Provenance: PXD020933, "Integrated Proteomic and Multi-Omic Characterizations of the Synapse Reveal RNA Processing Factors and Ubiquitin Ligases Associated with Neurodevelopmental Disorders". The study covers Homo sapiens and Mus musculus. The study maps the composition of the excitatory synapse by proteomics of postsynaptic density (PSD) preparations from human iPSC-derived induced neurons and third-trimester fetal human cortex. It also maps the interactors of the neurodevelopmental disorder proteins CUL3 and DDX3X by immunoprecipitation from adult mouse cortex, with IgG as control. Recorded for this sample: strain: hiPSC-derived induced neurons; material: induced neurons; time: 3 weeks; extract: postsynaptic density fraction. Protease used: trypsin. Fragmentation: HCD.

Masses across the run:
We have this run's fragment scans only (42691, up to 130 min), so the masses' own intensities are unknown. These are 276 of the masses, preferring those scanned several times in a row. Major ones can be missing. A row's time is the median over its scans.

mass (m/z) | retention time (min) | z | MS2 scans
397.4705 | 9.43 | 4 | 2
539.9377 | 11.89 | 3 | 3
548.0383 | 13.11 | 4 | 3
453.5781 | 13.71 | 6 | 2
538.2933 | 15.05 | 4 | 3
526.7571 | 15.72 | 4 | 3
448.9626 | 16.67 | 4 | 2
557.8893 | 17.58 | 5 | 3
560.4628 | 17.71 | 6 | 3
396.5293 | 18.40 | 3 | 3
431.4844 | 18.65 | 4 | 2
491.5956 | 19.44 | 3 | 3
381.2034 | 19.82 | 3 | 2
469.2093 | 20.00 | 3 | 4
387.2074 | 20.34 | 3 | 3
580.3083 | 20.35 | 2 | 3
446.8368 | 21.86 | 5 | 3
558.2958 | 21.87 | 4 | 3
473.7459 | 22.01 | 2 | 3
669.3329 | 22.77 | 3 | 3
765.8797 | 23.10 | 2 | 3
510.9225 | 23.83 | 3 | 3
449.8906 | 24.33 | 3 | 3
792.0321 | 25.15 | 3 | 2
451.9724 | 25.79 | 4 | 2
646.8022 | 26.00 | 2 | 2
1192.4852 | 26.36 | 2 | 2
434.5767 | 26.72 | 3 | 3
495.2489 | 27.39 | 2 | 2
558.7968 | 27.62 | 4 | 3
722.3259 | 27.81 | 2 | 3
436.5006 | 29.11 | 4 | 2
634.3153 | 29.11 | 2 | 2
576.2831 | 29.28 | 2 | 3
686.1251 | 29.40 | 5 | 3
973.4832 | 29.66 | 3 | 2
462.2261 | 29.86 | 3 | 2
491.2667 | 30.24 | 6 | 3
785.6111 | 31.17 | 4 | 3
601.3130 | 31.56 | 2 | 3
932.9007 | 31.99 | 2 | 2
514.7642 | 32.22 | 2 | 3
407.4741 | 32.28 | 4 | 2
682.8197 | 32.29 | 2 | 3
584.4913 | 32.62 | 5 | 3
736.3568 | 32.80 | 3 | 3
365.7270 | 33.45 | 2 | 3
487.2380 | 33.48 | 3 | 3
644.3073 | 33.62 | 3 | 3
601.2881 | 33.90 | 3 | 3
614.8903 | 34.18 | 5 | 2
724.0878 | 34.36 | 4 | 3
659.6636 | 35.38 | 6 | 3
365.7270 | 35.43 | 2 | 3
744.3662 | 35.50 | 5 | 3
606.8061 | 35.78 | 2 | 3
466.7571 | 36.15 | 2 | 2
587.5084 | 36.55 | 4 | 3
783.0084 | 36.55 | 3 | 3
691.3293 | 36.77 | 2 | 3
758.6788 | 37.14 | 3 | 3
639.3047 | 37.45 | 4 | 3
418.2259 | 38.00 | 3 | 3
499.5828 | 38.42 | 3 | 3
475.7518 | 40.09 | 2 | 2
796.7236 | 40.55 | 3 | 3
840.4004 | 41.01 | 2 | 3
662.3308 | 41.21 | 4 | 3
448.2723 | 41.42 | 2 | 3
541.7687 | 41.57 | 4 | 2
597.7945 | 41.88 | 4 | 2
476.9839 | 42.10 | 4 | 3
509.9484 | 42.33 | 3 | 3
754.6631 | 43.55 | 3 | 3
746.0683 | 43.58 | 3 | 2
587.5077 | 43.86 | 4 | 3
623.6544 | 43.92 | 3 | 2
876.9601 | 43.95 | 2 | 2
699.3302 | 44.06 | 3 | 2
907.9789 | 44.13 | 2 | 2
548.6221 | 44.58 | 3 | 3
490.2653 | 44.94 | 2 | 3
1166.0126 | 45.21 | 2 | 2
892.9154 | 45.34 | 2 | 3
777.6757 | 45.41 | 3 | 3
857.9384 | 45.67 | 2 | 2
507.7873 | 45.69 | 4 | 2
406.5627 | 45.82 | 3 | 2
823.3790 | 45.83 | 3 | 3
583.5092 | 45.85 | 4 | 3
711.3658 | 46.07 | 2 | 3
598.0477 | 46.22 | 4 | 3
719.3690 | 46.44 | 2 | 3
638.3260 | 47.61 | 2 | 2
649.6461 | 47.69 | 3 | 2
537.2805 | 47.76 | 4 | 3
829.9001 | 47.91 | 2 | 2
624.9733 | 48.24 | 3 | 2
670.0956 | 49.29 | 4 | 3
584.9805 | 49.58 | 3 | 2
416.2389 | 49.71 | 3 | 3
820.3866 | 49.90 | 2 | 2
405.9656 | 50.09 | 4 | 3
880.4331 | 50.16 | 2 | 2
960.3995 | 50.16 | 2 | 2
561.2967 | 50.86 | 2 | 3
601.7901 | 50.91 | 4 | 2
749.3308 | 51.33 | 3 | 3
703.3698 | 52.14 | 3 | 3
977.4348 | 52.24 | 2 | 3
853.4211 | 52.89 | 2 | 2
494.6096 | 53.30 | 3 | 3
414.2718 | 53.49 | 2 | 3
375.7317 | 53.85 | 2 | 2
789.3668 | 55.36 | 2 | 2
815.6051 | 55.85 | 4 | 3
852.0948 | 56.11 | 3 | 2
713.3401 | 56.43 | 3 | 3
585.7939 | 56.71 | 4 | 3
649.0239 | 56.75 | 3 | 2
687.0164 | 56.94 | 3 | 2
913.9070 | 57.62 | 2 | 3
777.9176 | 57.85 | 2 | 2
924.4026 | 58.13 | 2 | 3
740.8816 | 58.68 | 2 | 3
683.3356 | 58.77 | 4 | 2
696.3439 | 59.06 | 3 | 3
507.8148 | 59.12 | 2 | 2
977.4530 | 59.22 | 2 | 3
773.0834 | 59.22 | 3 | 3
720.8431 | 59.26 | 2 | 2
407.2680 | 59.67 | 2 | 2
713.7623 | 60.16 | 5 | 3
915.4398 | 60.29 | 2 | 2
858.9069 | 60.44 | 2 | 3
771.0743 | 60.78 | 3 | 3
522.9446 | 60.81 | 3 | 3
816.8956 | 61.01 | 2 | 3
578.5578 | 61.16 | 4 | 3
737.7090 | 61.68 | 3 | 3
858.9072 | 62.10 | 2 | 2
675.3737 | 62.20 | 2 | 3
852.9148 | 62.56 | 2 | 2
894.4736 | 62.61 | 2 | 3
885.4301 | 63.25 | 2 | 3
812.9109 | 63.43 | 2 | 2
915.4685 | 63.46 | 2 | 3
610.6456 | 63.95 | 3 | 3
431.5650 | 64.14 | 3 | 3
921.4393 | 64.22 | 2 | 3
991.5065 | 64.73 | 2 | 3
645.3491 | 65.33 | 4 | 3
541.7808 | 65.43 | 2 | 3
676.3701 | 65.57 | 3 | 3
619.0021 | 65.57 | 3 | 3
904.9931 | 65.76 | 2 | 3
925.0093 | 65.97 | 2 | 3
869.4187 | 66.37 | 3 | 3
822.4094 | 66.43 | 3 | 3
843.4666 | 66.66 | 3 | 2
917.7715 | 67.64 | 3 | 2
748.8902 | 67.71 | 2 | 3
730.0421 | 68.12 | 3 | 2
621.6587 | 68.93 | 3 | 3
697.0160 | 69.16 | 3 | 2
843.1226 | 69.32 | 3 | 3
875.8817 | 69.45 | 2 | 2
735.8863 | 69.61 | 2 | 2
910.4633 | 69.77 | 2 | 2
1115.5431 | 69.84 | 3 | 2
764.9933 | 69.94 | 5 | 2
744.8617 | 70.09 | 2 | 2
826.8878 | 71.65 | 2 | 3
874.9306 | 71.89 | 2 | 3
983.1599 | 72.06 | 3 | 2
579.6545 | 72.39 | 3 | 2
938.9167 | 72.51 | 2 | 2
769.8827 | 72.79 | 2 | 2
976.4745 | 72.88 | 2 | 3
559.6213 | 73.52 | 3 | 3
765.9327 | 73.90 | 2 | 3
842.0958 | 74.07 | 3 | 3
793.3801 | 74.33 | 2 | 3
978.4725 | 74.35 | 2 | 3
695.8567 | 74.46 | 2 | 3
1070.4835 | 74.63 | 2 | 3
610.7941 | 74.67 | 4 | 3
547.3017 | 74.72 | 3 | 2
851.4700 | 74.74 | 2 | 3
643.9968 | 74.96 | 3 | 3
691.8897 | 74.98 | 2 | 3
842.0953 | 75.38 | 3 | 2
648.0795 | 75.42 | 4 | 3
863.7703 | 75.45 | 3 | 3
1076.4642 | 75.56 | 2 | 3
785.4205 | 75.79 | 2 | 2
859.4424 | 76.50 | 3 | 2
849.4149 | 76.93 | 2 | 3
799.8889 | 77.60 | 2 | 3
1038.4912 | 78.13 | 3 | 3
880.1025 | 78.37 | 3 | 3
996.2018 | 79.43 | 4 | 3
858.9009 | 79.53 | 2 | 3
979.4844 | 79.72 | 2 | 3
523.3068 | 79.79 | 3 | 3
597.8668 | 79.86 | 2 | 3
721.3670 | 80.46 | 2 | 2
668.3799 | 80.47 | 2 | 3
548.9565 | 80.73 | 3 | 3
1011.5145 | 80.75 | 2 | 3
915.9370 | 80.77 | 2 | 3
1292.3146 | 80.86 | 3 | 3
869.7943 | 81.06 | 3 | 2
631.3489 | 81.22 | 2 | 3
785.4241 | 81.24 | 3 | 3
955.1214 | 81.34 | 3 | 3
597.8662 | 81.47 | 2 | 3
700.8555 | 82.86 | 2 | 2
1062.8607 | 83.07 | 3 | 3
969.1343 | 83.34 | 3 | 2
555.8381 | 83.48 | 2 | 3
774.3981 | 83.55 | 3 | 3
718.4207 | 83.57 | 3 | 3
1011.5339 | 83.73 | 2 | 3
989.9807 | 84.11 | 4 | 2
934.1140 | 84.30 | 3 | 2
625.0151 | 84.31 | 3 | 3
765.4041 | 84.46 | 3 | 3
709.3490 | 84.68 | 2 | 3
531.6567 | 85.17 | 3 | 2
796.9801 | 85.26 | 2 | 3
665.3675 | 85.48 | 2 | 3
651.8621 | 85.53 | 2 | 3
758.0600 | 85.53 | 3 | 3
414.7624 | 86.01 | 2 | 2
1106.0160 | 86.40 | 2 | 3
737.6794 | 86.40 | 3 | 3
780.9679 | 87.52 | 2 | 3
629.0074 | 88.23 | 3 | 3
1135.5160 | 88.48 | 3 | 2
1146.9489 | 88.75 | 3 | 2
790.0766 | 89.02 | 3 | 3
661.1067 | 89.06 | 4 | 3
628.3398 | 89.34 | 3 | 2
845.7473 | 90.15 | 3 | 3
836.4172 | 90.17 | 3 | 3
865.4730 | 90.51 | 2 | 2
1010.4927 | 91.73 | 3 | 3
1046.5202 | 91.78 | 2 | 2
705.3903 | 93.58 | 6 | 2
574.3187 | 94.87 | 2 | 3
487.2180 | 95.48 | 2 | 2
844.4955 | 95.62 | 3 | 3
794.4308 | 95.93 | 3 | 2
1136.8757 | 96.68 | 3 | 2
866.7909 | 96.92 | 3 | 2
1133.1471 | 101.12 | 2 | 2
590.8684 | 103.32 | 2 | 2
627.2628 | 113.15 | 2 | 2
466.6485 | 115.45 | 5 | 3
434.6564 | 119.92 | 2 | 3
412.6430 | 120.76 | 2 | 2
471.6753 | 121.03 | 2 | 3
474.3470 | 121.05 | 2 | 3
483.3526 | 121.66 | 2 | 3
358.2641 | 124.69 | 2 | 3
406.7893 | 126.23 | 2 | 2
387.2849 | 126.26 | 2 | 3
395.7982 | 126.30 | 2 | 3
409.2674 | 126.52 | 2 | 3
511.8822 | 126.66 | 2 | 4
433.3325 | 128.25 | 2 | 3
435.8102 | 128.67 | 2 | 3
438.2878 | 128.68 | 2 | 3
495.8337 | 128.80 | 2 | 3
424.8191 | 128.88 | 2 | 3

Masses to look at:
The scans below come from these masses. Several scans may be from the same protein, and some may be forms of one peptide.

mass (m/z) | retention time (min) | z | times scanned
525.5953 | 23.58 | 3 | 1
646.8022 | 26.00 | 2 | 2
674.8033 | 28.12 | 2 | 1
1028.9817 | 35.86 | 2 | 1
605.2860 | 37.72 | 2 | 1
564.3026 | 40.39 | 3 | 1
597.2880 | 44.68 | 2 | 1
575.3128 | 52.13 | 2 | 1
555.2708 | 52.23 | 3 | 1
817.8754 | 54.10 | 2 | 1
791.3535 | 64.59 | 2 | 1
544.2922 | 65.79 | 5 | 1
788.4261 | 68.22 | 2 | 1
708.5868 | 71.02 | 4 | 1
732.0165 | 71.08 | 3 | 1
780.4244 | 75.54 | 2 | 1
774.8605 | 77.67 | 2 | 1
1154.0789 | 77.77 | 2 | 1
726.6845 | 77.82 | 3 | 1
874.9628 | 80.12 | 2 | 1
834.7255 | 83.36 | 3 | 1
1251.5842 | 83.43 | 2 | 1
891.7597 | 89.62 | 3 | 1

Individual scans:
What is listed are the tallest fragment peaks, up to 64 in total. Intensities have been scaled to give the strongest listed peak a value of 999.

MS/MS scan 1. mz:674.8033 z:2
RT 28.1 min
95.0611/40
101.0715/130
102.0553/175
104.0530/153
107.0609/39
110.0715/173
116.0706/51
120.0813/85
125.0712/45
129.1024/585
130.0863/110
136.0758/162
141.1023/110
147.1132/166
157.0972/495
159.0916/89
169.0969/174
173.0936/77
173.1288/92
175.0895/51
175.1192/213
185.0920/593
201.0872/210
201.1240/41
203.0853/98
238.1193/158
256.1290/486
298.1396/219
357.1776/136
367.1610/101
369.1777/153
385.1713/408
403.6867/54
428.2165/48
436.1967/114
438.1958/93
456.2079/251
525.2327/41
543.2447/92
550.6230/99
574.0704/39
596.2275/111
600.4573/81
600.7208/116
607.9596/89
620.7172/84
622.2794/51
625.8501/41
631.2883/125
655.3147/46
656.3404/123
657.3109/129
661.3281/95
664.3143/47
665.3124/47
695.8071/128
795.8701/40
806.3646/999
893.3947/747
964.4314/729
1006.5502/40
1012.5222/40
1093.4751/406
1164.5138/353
Ranking:
1. SPAEASPIC(cam)TC(cam)R [very strong]
Annotated peaks:
ion	m/z
E immonium	102.0553
int(PA-CO)	141.1023
a(2)	157.0972
int(PA)	169.0969
int(AE-CO)	173.0936
y(1)	175.1192
b(2)	185.0920
int(AE)	201.0872
b(3)-H2O	238.1193
b(3)	256.1290
int(PAE)	298.1396
a(4)	357.1776
b(4)-H2O	367.1610
int(PAEA)	369.1777
b(4)	385.1713
y(6)++	403.6867
a(5)	428.2165
y(3)	436.1967
b(5)-H2O	438.1958
b(5)	456.2079
b(6)-H2O	525.2327
b(6)	543.2447
y(4)	596.2275
b(7)-H2O	622.2794
y(11)++	631.2883
y(6)	806.3646
y(7)	893.3947
y(8)	964.4314
y(9)	1093.4751
y(10)	1164.5138

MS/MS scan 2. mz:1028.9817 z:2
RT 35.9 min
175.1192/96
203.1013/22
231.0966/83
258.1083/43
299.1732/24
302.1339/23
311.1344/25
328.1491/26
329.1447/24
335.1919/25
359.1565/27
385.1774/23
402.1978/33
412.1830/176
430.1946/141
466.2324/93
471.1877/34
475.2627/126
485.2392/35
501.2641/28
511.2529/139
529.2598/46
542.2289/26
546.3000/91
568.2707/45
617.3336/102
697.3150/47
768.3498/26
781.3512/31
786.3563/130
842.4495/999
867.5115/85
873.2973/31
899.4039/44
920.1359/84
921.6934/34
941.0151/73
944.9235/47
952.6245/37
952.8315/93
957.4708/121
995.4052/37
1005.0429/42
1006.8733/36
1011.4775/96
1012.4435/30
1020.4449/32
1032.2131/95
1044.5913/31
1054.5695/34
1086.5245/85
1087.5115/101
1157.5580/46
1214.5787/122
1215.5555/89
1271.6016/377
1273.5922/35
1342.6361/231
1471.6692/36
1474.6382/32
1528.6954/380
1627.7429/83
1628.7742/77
Ranking:
1. TEAGAVGEAGGAEDPGAAAGGSVR [very strong]
Annotated peaks:
ion	m/z
y(1)	175.1192
a(2)	203.1013
b(2)	231.0966
int(EAG)	258.1083
int(AGAV)	299.1732
b(3)	302.1339
int(EAGA)	329.1447
b(4)	359.1565
a(5)	402.1978
b(5)-H2O	412.1830
b(5)	430.1946
y(5)	475.2627
a(6)	501.2641
b(6)-H2O	511.2529
b(6)	529.2598
y(6)	546.3000
b(7)-H2O	568.2707
y(7)	617.3336
b(8)-H2O	697.3150
b(9)-H2O	768.3498
b(9)	786.3563
y(10)	842.4495
y(11)	957.4708
y(12)	1086.5245
y(13)	1157.5580
y(14)	1214.5787
y(15)	1271.6016
y(16)	1342.6361
y(17)	1471.6692
y(18)	1528.6954
y(19)	1627.7429

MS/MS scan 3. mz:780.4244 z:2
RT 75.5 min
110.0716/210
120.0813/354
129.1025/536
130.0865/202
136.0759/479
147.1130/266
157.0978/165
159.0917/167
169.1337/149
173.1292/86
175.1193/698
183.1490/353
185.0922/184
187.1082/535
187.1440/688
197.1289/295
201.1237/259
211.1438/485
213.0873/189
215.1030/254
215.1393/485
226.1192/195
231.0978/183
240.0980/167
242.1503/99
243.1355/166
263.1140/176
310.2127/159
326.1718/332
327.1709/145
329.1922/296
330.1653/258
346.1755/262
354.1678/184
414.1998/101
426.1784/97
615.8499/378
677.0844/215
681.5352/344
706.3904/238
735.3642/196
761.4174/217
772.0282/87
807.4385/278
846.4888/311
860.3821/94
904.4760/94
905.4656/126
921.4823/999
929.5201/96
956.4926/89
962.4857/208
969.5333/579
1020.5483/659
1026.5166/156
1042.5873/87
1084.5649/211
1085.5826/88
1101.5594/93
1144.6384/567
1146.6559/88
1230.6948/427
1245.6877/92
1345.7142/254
Ranking:
1. TLDPLVNTSSLIMR [very strong]
Annotated peaks:
ion	m/z
y(1)	175.1193
a(2)	187.1440
b(2)-H2O	197.1289
b(2)	215.1393
int(PLV)	310.2127
int(LDP)	326.1718
b(3)	330.1653
y(11)++	615.8499
y(6)	706.3904
y(7)	807.4385
y(8)	921.4823
y(9)	1020.5483
y(11)	1230.6948
y(12)	1345.7142

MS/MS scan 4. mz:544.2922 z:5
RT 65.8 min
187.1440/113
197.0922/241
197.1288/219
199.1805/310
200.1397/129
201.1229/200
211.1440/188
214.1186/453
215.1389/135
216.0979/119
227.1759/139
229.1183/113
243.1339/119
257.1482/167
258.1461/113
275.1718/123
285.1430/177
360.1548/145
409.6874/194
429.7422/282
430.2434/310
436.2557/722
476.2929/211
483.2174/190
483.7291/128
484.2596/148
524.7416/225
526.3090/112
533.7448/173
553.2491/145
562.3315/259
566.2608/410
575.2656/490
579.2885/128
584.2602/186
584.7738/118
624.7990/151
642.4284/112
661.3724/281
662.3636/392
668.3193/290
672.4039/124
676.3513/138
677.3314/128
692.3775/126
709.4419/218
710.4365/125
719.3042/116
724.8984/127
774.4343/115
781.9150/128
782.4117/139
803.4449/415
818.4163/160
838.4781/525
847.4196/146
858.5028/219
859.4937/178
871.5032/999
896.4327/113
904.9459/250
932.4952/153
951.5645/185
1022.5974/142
Ranking:
1. AAAHC(cam)AHVFTTVSQITAIEAQHLLK [very strong]
Annotated peaks:
ion	m/z
y(3)++	187.1440
b(3)	214.1186
b(7)++	360.1548
b(8)++	409.6874
y(8)++	476.2929
b(9)++	483.2174
b(10)-H2O++	524.7416
b(10)++	533.7448
y(10)++	562.3315
b(11)-H2O++	575.2656
b(11)++	584.2602
b(12)-H2O++	624.7990
b(13)-H2O++	668.3193
b(13)++	677.3314
y(6)	709.4419
b(7)	719.3042
y(7)	838.4781
y(8)	951.5645
y(9)	1022.5974

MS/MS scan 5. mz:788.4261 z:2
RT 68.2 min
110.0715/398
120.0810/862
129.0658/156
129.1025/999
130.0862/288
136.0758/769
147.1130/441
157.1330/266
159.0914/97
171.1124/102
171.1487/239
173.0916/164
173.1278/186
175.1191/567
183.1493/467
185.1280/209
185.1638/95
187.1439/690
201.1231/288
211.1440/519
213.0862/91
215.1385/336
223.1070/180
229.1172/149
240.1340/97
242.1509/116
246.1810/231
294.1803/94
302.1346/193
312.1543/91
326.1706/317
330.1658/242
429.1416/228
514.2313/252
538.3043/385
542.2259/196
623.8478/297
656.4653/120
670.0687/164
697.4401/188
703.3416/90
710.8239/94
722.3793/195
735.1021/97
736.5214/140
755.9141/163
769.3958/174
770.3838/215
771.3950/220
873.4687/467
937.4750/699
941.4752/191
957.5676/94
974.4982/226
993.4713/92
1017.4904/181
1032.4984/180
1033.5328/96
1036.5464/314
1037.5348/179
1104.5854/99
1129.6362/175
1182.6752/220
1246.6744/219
Relative to scan 3, the neutral mass is about 16.00 Da heavier. Recurring here: that scan's b(2), b(3) and y(1). Moved by the same mass, divided by the ion's charge: scan 3's y(6) to 722.3793, y(8) to 937.4750, y(9) to 1036.5464, y(11) to 1246.6744, y(11)++ to 623.8478.
Ranking:
1. TLDPLVNTSSLIM(ox)R [very strong]
Annotated peaks:
ion	m/z
y(1)	175.1191
a(2)	187.1439
b(2)	215.1385
b(3)-H2O	312.1543
int(LDP)	326.1706
b(3)	330.1658
y(11)++	623.8478
y(6)	722.3793
y(8)	937.4750
b(9)	941.4752
y(9)	1036.5464
y(11)-CH4SO	1182.6752
y(11)	1246.6744

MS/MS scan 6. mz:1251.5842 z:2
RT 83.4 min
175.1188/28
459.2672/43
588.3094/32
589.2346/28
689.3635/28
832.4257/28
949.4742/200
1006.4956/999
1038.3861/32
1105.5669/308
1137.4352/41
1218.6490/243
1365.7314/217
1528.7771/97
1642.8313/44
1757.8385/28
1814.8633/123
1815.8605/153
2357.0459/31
Ranking:
1. VTGDEWGDNYFLVGPYTEQGVR [very strong]
Annotated peaks:
ion	m/z
y(1)	175.1188
y(4)	459.2672
y(5)	588.3094
y(6)	689.3635
y(8)	949.4742
y(9)	1006.4956
y(10)	1105.5669
b(10)	1137.4352
y(11)	1218.6490
y(12)	1365.7314
y(13)	1528.7771
y(14)	1642.8313
y(15)	1757.8385
y(16)	1814.8633
y(16) 13C	1815.8605

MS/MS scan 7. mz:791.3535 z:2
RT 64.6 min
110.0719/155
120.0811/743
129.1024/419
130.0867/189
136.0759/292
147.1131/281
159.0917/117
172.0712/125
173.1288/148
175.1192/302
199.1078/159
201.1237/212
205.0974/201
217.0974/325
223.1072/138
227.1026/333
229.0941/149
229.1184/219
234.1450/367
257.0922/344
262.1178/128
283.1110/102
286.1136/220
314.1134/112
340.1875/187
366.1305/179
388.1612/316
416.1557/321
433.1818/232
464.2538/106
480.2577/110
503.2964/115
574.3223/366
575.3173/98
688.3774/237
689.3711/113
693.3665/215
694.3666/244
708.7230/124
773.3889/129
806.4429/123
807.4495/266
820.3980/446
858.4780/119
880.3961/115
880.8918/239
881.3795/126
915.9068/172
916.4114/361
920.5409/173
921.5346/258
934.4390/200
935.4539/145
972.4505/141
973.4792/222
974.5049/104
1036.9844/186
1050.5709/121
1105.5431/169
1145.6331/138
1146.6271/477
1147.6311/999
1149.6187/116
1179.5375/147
Ranking:
1. IDSSNMNPQDFWK [very strong]
Annotated peaks:
ion	m/z
F immonium	120.0811
y(1)-H2O	129.1024
y(1)-NH3	130.0867
y(1)	147.1131
W immonium	159.0917
a(2)	201.1237
b(2)	229.1184
y(3)	480.2577
y(6)	820.3980
y(7)	934.4390
y(9)	1179.5375

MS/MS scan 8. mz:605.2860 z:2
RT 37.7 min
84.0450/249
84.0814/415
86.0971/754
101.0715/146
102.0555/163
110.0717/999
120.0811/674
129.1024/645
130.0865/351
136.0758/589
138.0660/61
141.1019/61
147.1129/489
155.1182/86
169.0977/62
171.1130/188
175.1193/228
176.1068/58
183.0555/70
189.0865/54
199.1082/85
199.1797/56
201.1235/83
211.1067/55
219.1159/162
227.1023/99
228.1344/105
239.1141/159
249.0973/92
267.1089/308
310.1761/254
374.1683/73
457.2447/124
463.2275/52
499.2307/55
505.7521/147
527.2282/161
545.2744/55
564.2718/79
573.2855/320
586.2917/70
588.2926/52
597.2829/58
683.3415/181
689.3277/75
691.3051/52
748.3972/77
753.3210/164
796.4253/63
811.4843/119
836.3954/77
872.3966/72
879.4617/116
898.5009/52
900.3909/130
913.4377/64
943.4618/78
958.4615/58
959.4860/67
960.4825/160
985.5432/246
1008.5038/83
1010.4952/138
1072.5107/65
Ranking:
1. HEM(ox)LPEFYK [very strong]
Annotated peaks:
ion	m/z
E-H2O immonium	84.0450
K-NH3 immonium	84.0814
L/I immonium	86.0971
E immonium	102.0555
H immonium	110.0717
F immonium	120.0811
y(1)-H2O	129.1024
y(1)-NH3	130.0865
Y immonium	136.0758
y(1)	147.1129
int(PE-CO)	199.1082
int(PE)	227.1023
a(2)	239.1141
b(2)-H2O	249.0973
b(2)	267.1089
y(2)	310.1761
int(PEF)	374.1683
y(3)	457.2447
y(7)-H2O++	463.2275
a(4)	499.2307
b(4)	527.2282
parent-CH4SO++	573.2855
y(4)	586.2917
y(5)	683.3415
b(6)-CH4SO	689.3277
b(6)	753.3210
y(6)	796.4253
b(7)-CH4SO	836.3954
a(7)	872.3966
y(7)-CH4SO	879.4617
b(7)	900.3909
y(7)	943.4618
y(8)-CH4SO	1008.5038
y(8)	1072.5107

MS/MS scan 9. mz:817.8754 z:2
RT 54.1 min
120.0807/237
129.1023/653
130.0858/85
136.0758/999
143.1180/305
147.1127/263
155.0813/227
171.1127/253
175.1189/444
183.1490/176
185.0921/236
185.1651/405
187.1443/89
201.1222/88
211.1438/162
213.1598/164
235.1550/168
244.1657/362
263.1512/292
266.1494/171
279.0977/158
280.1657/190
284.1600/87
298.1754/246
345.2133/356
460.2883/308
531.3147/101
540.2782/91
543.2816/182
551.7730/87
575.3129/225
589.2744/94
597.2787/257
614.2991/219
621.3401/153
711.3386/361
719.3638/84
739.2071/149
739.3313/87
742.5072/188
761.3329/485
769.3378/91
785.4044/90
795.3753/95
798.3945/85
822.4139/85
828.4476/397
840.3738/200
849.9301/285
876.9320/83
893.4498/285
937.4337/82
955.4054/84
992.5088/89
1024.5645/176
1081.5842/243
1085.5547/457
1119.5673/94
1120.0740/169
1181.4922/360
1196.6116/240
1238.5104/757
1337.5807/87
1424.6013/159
Ranking:
1. LPSVGPEDAGDYVC(cam)R [very strong]
Annotated peaks:
ion	m/z
Y immonium	136.0758
y(1)	175.1189
a(2)	183.1490
b(2)	211.1438
int(PSV-H2O)	266.1494
b(3)-H2O	280.1657
int(PSV)	284.1600
b(3)	298.1754
y(4)	597.2787
y(14)++	761.3329
y(6)	769.3378
b(8)	795.3753
y(7)	840.3738
y(8)	955.4054
y(10)	1181.4922
y(11)	1238.5104
y(12)	1337.5807
y(13)	1424.6013

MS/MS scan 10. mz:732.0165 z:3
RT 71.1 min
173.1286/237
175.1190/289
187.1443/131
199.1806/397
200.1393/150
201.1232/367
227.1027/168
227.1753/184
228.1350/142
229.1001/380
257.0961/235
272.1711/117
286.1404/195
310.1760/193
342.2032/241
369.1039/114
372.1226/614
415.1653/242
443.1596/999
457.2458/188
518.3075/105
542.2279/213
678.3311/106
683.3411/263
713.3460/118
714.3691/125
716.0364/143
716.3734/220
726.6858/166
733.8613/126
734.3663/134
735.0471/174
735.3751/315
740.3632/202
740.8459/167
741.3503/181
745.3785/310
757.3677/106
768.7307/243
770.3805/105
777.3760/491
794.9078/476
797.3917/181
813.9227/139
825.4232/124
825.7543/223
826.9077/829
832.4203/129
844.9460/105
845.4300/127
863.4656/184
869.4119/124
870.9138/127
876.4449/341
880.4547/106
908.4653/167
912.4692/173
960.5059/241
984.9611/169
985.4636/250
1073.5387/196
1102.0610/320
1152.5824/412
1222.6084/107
Against scan 8, this peptide measures about 984.47 Da heavier. The peaks in common include that scan's y(2), y(3) and y(5).
Ranking:
1. C(pyrocam)LDAVVSTRHEM(ox)LPEFYK [moderate]
Annotated peaks:
ion	m/z
a(2)	229.1001
b(2)	257.0961
int(DAV)	286.1404
y(2)	310.1760
b(3)	372.1226
a(4)	415.1653
b(4)	443.1596
y(3)	457.2458
b(5)	542.2279
y(5)	683.3411
y(11)++	733.8613
y(11)++ 13C	734.3663
y(12)-CH4SO++	745.3785
y(12)++	777.3760
y(13)-CH4SO++	794.9078
y(13)++	826.9077
y(14)++	876.4449

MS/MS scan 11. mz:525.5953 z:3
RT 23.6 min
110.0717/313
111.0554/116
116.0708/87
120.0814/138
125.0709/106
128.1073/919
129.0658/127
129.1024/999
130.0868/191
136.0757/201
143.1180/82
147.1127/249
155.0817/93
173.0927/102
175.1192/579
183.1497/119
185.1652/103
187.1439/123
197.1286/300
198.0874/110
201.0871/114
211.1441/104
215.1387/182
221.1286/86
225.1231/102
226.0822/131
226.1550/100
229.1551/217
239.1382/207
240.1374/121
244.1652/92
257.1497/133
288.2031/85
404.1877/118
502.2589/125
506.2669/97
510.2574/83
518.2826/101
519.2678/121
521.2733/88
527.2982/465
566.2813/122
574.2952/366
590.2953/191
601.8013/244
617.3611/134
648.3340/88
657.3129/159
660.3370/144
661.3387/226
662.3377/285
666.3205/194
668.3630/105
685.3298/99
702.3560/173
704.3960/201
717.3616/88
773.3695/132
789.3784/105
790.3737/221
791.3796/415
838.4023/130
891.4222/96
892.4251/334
Ranking: unknown

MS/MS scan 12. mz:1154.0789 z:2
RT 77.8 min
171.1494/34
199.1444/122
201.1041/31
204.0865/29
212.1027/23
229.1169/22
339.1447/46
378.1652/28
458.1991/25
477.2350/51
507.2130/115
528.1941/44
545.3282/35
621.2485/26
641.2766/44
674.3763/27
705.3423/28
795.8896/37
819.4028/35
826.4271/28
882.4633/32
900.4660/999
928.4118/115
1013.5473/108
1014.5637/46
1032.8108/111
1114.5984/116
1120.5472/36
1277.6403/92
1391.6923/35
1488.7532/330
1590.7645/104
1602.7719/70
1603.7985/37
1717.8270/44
Ranking:
1. VVYDLDNPNYTIPEEGDILK [very strong]
Annotated peaks:
ion	m/z
a(2)	171.1494
b(2)	199.1444
int(NP)	212.1027
int(DL)	229.1169
int(VYD)	378.1652
b(4)	477.2350
int(PEEGD)	528.1941
y(5)	545.3282
int(PEEGDI)	641.2766
y(6)	674.3763
b(6)	705.3423
y(8)-H2O	882.4633
y(8)	900.4660
y(9)	1013.5473
y(10)	1114.5984
y(11)	1277.6403
y(12)	1391.6923
y(13)	1488.7532
y(14)	1602.7719
y(15)	1717.8270

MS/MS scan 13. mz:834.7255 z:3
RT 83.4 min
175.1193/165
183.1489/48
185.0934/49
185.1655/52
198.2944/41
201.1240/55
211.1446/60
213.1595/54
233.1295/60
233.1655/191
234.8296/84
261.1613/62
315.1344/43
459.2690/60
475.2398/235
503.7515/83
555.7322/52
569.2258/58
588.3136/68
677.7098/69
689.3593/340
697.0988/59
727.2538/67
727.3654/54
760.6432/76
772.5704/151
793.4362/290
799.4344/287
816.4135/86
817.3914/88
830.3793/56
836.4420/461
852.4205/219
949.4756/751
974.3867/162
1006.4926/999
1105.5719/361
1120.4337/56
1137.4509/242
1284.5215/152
The same neutral mass as scan 6, at another charge and at about the same time. Shared peaks include scan 6's b(10), y(1), y(4), y(5), y(6), y(8), y(9) and y(10).
Ranking:
1. VTGDEWGDNYFLVGPYTEQGVR [very strong]
Annotated peaks:
ion	m/z
y(1)	175.1193
int(LV-CO)	185.1655
b(2)	201.1240
int(LV)	213.1595
int(FL-CO)	233.1655
int(FL)	261.1613
y(4)	459.2690
y(8)++	475.2398
y(9)++	503.7515
y(5)	588.3136
y(6)	689.3593
y(7)	852.4205
y(8)	949.4756
b(9)	974.3867
y(9)	1006.4926
y(10)	1105.5719
b(10)-NH3	1120.4337
b(10)	1137.4509
b(11)	1284.5215

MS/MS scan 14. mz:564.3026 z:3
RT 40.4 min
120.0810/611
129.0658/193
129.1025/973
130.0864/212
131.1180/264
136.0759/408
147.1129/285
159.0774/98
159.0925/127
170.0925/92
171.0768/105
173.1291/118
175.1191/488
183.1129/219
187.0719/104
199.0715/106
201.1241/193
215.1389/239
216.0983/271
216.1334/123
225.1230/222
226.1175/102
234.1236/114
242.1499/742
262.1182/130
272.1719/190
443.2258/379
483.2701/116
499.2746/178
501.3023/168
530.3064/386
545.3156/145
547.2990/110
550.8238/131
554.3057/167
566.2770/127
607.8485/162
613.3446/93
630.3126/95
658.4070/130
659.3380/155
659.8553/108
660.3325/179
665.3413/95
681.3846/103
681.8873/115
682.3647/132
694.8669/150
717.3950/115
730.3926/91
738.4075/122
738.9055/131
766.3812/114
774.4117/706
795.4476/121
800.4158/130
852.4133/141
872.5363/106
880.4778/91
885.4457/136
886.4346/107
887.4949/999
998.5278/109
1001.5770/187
Ranking:
1. TNNFNVETLKGQAVR [very strong]
Annotated peaks:
ion	m/z
F immonium	120.0810
y(1)	175.1191
b(2)-NH3	199.0715
b(2)	216.0983
y(5)	530.3064
y(10)++	550.8238
y(11)++	607.8485
y(6)	658.4070
y(12)++	681.3846
y(12)++ 13C	681.8873
y(13)++	738.4075
y(13)++ 13C	738.9055
y(8)	872.5363
y(9)	1001.5770

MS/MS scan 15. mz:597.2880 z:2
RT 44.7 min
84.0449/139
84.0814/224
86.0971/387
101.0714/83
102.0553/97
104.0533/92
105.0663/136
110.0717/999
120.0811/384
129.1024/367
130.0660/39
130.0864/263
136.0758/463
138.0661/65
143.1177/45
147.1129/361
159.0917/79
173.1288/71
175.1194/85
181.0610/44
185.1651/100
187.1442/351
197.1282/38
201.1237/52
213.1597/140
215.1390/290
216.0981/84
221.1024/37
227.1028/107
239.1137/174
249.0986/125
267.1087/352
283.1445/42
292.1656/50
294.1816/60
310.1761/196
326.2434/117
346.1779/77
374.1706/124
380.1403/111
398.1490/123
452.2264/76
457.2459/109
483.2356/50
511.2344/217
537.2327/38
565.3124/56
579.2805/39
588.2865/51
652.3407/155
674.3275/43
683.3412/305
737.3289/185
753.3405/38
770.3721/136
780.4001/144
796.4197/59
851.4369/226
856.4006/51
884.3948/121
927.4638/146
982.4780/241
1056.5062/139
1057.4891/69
Against scan 8, this peptide measures about 16.00 Da lighter. Recurring here: that scan's b(2), y(1), y(2), y(3), y(5) and y(6). Moved by the same mass: that scan's b(4) to 511.2344, b(6) to 737.3289, b(7) to 884.3948, y(7) to 927.4638, y(8) to 1056.5062.
Ranking:
1. HEMLPEFYK [very strong]
Annotated peaks:
ion	m/z
E-H2O immonium	84.0449
K-NH3 immonium	84.0814
L/I immonium	86.0971
E immonium	102.0553
M immonium	104.0533
H immonium	110.0717
F immonium	120.0811
y(1)-H2O	129.1024
y(1)-NH3	130.0864
Y immonium	136.0758
y(1)	147.1129
int(PE)	227.1028
a(2)	239.1137
b(2)-H2O	249.0986
b(2)	267.1087
y(2)-H2O	292.1656
y(2)	310.1761
int(PEF)	374.1706
b(3)-H2O	380.1403
b(3)	398.1490
y(3)	457.2459
a(4)	483.2356
b(4)	511.2344
int(PEFY)	537.2327
parent-H2O++	588.2865
y(5)	683.3412
b(6)	737.3289
y(6)	796.4197
a(7)	856.4006
b(7)	884.3948
y(7)	927.4638
y(8)	1056.5062

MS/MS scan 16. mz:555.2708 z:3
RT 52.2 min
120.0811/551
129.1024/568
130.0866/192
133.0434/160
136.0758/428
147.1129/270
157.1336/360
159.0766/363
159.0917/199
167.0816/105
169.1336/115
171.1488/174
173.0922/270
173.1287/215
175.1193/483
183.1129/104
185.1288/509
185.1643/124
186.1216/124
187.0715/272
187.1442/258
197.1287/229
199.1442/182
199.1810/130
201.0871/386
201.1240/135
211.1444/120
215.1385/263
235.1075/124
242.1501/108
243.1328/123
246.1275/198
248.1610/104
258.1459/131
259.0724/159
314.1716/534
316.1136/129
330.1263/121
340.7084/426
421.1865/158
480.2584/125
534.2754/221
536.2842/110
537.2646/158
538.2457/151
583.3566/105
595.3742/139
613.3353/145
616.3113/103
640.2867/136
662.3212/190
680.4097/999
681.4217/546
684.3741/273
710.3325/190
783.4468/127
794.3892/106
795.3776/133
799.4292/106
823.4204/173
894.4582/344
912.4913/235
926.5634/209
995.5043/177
Ranking:
1. EM(ox)VYC(cam)LEQGLIHR [weak]
Annotated peaks:
ion	m/z
C(cam) immonium	133.0434
Y immonium	136.0758
y(1)	175.1193
b(2)-H2O	259.0724
y(5)	595.3742
Probably mixed in: ITALDEFATK, charge 2, m/z 554.80; its peaks: y(1) 147.1129, b(2) 215.1385, y(2) 248.1610, y(6) 710.3325, y(7) 823.4204, y(8) 894.4582, y(9) 995.5043

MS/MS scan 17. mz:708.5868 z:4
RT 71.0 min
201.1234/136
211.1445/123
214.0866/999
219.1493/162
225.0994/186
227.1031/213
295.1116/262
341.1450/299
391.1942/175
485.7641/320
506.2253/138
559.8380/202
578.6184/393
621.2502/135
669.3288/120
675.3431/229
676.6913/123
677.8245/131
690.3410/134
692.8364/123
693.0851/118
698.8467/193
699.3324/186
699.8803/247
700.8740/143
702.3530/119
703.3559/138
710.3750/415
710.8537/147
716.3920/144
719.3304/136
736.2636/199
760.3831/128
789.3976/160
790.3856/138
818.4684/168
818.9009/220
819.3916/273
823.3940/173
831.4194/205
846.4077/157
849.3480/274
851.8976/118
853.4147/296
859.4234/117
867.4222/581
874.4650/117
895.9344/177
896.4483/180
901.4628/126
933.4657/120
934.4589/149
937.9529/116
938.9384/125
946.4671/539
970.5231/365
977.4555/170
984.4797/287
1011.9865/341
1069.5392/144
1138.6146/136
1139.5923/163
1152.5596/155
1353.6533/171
Ranking:
1. FM(ox)ATNDLMTELQKDSIKLDDDSER [very strong]
Annotated peaks:
ion	m/z
b(2)	295.1116
y(3)	391.1942
y(4)	506.2253
y(5)	621.2502
y(12)++	710.8537
y(6)	736.2636
y(14)++	831.4194
y(22)+++	846.4077
y(7)	849.3480
y(15)++	895.9344
y(16)-NH3++	937.9529
y(16)++	946.4671
y(8)	977.4555
y(17)++	1011.9865

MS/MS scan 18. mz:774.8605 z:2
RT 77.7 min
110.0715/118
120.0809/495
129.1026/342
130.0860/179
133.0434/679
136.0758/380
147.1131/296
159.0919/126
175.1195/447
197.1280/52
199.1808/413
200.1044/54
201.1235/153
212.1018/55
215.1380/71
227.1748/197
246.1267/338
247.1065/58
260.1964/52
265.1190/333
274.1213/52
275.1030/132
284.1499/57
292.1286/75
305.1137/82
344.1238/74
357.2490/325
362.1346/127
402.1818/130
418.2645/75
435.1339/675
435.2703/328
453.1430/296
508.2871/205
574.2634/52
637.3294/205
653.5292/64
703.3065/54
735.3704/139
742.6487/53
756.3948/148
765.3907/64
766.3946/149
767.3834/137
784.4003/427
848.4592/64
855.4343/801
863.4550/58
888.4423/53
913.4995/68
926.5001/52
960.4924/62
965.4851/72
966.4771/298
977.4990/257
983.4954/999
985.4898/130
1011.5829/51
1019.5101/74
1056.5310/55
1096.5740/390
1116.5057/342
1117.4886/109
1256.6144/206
Ranking:
1. EYC(cam)IQAFESFVR [very strong]
Annotated peaks:
ion	m/z
F immonium	120.0809
C(cam) immonium	133.0434
Y immonium	136.0758
y(1)	175.1195
int(QA)	200.1044
int(C(cam)I-CO)	246.1267
a(2)	265.1190
int(C(cam)I)	274.1213
b(2)-H2O	275.1030
int(C(cam)IQ)	402.1818
b(3)-H2O	435.1339
b(3)	453.1430
y(4)	508.2871
y(5)	637.3294
y(6)-H2O	766.3946
y(6)	784.4003
y(7)	855.4343
y(8)-H2O	965.4851
y(8)-NH3	966.4771
y(8)	983.4954
y(9)	1096.5740
y(10)	1256.6144

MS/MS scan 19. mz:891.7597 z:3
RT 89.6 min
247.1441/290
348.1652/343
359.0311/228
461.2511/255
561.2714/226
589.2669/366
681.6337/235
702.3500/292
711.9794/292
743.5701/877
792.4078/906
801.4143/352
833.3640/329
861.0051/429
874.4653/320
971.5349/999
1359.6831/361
Ranking: no peptide assigned

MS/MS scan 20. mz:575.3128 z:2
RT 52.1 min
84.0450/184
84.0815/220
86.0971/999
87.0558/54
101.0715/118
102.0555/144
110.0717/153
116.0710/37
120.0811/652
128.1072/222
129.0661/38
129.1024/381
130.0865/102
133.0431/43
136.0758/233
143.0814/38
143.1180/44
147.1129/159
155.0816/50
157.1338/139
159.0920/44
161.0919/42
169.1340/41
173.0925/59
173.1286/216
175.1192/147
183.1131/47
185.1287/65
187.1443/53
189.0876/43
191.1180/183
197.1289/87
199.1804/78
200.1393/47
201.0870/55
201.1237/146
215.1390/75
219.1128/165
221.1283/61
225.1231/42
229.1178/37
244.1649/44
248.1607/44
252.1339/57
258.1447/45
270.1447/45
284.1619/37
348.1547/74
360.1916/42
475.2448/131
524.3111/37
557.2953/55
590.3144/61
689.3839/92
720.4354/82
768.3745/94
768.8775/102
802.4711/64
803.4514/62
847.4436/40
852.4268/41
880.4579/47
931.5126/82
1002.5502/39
Ranking:
1. FAEIVNTLDK [very strong]
Annotated peaks:
ion	m/z
E-H2O immonium	84.0450
K-NH3 immonium	84.0815
L/I immonium	86.0971
N immonium	87.0558
E immonium	102.0555
F immonium	120.0811
y(1)-H2O	129.1024
y(1)-NH3	130.0865
y(1)	147.1129
a(2)	191.1180
b(2)	219.1128
b(3)	348.1547
y(5)	590.3144
y(6)	689.3839
y(7)	802.4711
y(8)	931.5126
y(9)	1002.5502

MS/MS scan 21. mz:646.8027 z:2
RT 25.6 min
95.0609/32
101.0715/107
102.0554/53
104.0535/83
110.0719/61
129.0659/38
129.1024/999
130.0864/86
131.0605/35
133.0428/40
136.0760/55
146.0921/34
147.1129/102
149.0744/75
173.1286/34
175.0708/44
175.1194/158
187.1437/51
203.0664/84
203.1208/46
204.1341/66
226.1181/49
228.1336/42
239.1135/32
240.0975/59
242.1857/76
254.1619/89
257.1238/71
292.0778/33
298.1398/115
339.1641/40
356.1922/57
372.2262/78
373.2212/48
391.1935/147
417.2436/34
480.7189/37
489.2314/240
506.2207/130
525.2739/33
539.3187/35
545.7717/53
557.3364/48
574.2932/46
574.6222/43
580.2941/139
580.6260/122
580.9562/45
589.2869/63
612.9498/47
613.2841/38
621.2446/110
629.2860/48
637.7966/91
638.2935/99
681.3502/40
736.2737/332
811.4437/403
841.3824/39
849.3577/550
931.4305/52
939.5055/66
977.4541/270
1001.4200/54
Relative to scan 17, the neutral mass is about 1538.73 Da lighter. The peaks in common include that scan's y(3), y(4), y(5), y(6), y(7) and y(8).
Ranking:
1. DSIKLDDDSER [very strong]
Annotated peaks:
ion	m/z
E immonium	102.0554
a(2)	175.0708
y(1)	175.1194
b(2)	203.0664
int(IK)	242.1857
b(3)-H2O	298.1398
y(3)	391.1935
y(8)-NH3++	480.7189
y(8)++	489.2314
y(4)	506.2207
b(5)-H2O	539.3187
y(9)++	545.7717
y(10)++	589.2869
y(5)	621.2446
parent-H2O++	637.7966
parent-NH3++	638.2935
y(6)	736.2737
y(7)	849.3577
y(8)	977.4541

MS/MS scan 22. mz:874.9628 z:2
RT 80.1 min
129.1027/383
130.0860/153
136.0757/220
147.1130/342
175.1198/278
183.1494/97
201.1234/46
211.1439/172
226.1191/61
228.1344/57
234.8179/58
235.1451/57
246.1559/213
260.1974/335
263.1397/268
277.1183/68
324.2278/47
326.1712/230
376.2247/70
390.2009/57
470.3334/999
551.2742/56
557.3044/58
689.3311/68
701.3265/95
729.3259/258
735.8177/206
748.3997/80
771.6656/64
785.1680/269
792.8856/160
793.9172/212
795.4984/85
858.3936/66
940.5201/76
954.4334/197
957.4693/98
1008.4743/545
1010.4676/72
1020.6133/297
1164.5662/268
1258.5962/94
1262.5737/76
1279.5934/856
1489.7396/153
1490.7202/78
Ranking:
1. (fo)-FTISDHPQPIDPLLK [moderate]
2. FT(fo)ISDHPQPIDPLLK [very weak]
Annotated peaks for the first candidate:
ion	m/z
y(1)-H2O	129.1027
y(1)-NH3	130.0860
y(1)	147.1130
int(PI-CO)	183.1494
int(IS)	201.1234
int(PI)	211.1439
int(PQ)	226.1191
y(2)	260.1974
b(2)	277.1183
int(PLL)	324.2278
int(PID)	326.1712
b(3)	390.2009
y(4)	470.3334
a(6)	701.3265
b(6)	729.3259
y(7)	795.4984
b(8)	954.4334
y(9)	1020.6133
b(10)	1164.5662
b(11)-NH3	1262.5737
b(11)	1279.5934
b(13)	1489.7396

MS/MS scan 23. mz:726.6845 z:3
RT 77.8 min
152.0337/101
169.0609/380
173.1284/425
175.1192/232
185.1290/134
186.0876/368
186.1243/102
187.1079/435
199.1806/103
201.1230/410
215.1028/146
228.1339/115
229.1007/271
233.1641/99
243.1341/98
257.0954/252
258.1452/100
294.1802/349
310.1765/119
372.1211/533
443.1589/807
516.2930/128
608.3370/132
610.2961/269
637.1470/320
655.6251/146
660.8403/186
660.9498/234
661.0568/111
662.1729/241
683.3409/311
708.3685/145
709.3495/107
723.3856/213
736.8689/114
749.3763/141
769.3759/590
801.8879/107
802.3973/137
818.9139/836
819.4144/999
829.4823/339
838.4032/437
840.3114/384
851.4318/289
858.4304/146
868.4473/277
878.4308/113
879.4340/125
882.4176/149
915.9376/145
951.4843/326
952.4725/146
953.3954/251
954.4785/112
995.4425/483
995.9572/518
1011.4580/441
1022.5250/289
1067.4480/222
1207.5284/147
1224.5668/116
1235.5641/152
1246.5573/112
Ranking:
1. C(pyrocam)LDAVVSTRHEMLPEFYK [weak]
Annotated peaks:
ion	m/z
a(2)	229.1007
b(2)	257.0954
y(2)	310.1765
b(3)	372.1211
b(4)	443.1589
y(5)	683.3409
y(12)++	769.3759
y(13)++	818.9139
y(13)++ 13C	819.4144
y(14)++	868.4473
y(16)-H2O++	952.4725

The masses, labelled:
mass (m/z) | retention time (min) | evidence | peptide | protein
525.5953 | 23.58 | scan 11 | unknown | -
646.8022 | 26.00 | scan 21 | DSIKLDDDSER | CAND1
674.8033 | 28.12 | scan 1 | SPAEASPIC(cam)TC(cam)R | EPHB1
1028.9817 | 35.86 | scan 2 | TEAGAVGEAGGAEDPGAAAGGSVR | SMG8
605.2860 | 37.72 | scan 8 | HEM(ox)LPEFYK | CAND1
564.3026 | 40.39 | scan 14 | TNNFNVETLKGQAVR | GYS1 (or a close relative)
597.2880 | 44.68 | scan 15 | HEMLPEFYK | CAND1
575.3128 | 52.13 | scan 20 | FAEIVNTLDK | EPHB1
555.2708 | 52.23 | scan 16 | EM(ox)VYC(cam)LEQGLIHR (uncertain) | TSC2, if the peptide is right
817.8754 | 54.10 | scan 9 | LPSVGPEDAGDYVC(cam)R | KIRREL2
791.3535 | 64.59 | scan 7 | IDSSNMNPQDFWK | PLCL2
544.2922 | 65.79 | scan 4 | AAAHC(cam)AHVFTTVSQITAIEAQHLLK | GYS1
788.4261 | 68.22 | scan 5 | TLDPLVNTSSLIM(ox)R | AGTPBP1
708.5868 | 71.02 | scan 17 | FM(ox)ATNDLMTELQKDSIKLDDDSER | CAND1
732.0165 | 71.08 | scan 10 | C(pyrocam)LDAVVSTRHEM(ox)LPEFYK (uncertain) | CAND1, if the peptide is right
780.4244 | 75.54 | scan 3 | TLDPLVNTSSLIMR | AGTPBP1
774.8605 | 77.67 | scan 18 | EYC(cam)IQAFESFVR | CAND1
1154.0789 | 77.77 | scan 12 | VVYDLDNPNYTIPEEGDILK | AGTPBP1
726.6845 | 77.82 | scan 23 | C(pyrocam)LDAVVSTRHEMLPEFYK (only a guess) | CAND1, if the peptide is right
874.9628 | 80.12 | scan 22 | (fo)-FTISDHPQPIDPLLK (site uncertain) | CAND1
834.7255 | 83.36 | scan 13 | VTGDEWGDNYFLVGPYTEQGVR | GYS1
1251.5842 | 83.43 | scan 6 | VTGDEWGDNYFLVGPYTEQGVR | GYS1
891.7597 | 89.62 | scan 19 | unknown | -

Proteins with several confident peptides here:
- Scans 1 and 20: 2 peptides of Ephrin type-B receptor 1 (EPHB1, P54762). These scans cover residues 293-304 and 871-880 of its 984 residues.
- Scans 3, 5 and 12: 2 peptides of Cytosolic carboxypeptidase 1 (AGTPBP1, Q9UPW5). These scans cover residues 310-323 and 692-711 of its 1226 residues.
- Scans 4, 6, 13 and 14: 3 peptides of Glycogen [starch] synthase, muscle (GYS1, P13807). These scans cover residues 53-74, 247-271 and 372-386 of its 737 residues. 1 of the peptides could also come from a close relative.
- Scans 8, 15, 17, 18, 21 and 22: 5 peptides of Cullin-associated NEDD8-dissociated protein 1 (CAND1, Q86VP6). These scans cover residues 24-47, 273-284, 365-373 and 991-1005 of its 1230 residues. Scans 10 and 23 may belong here too.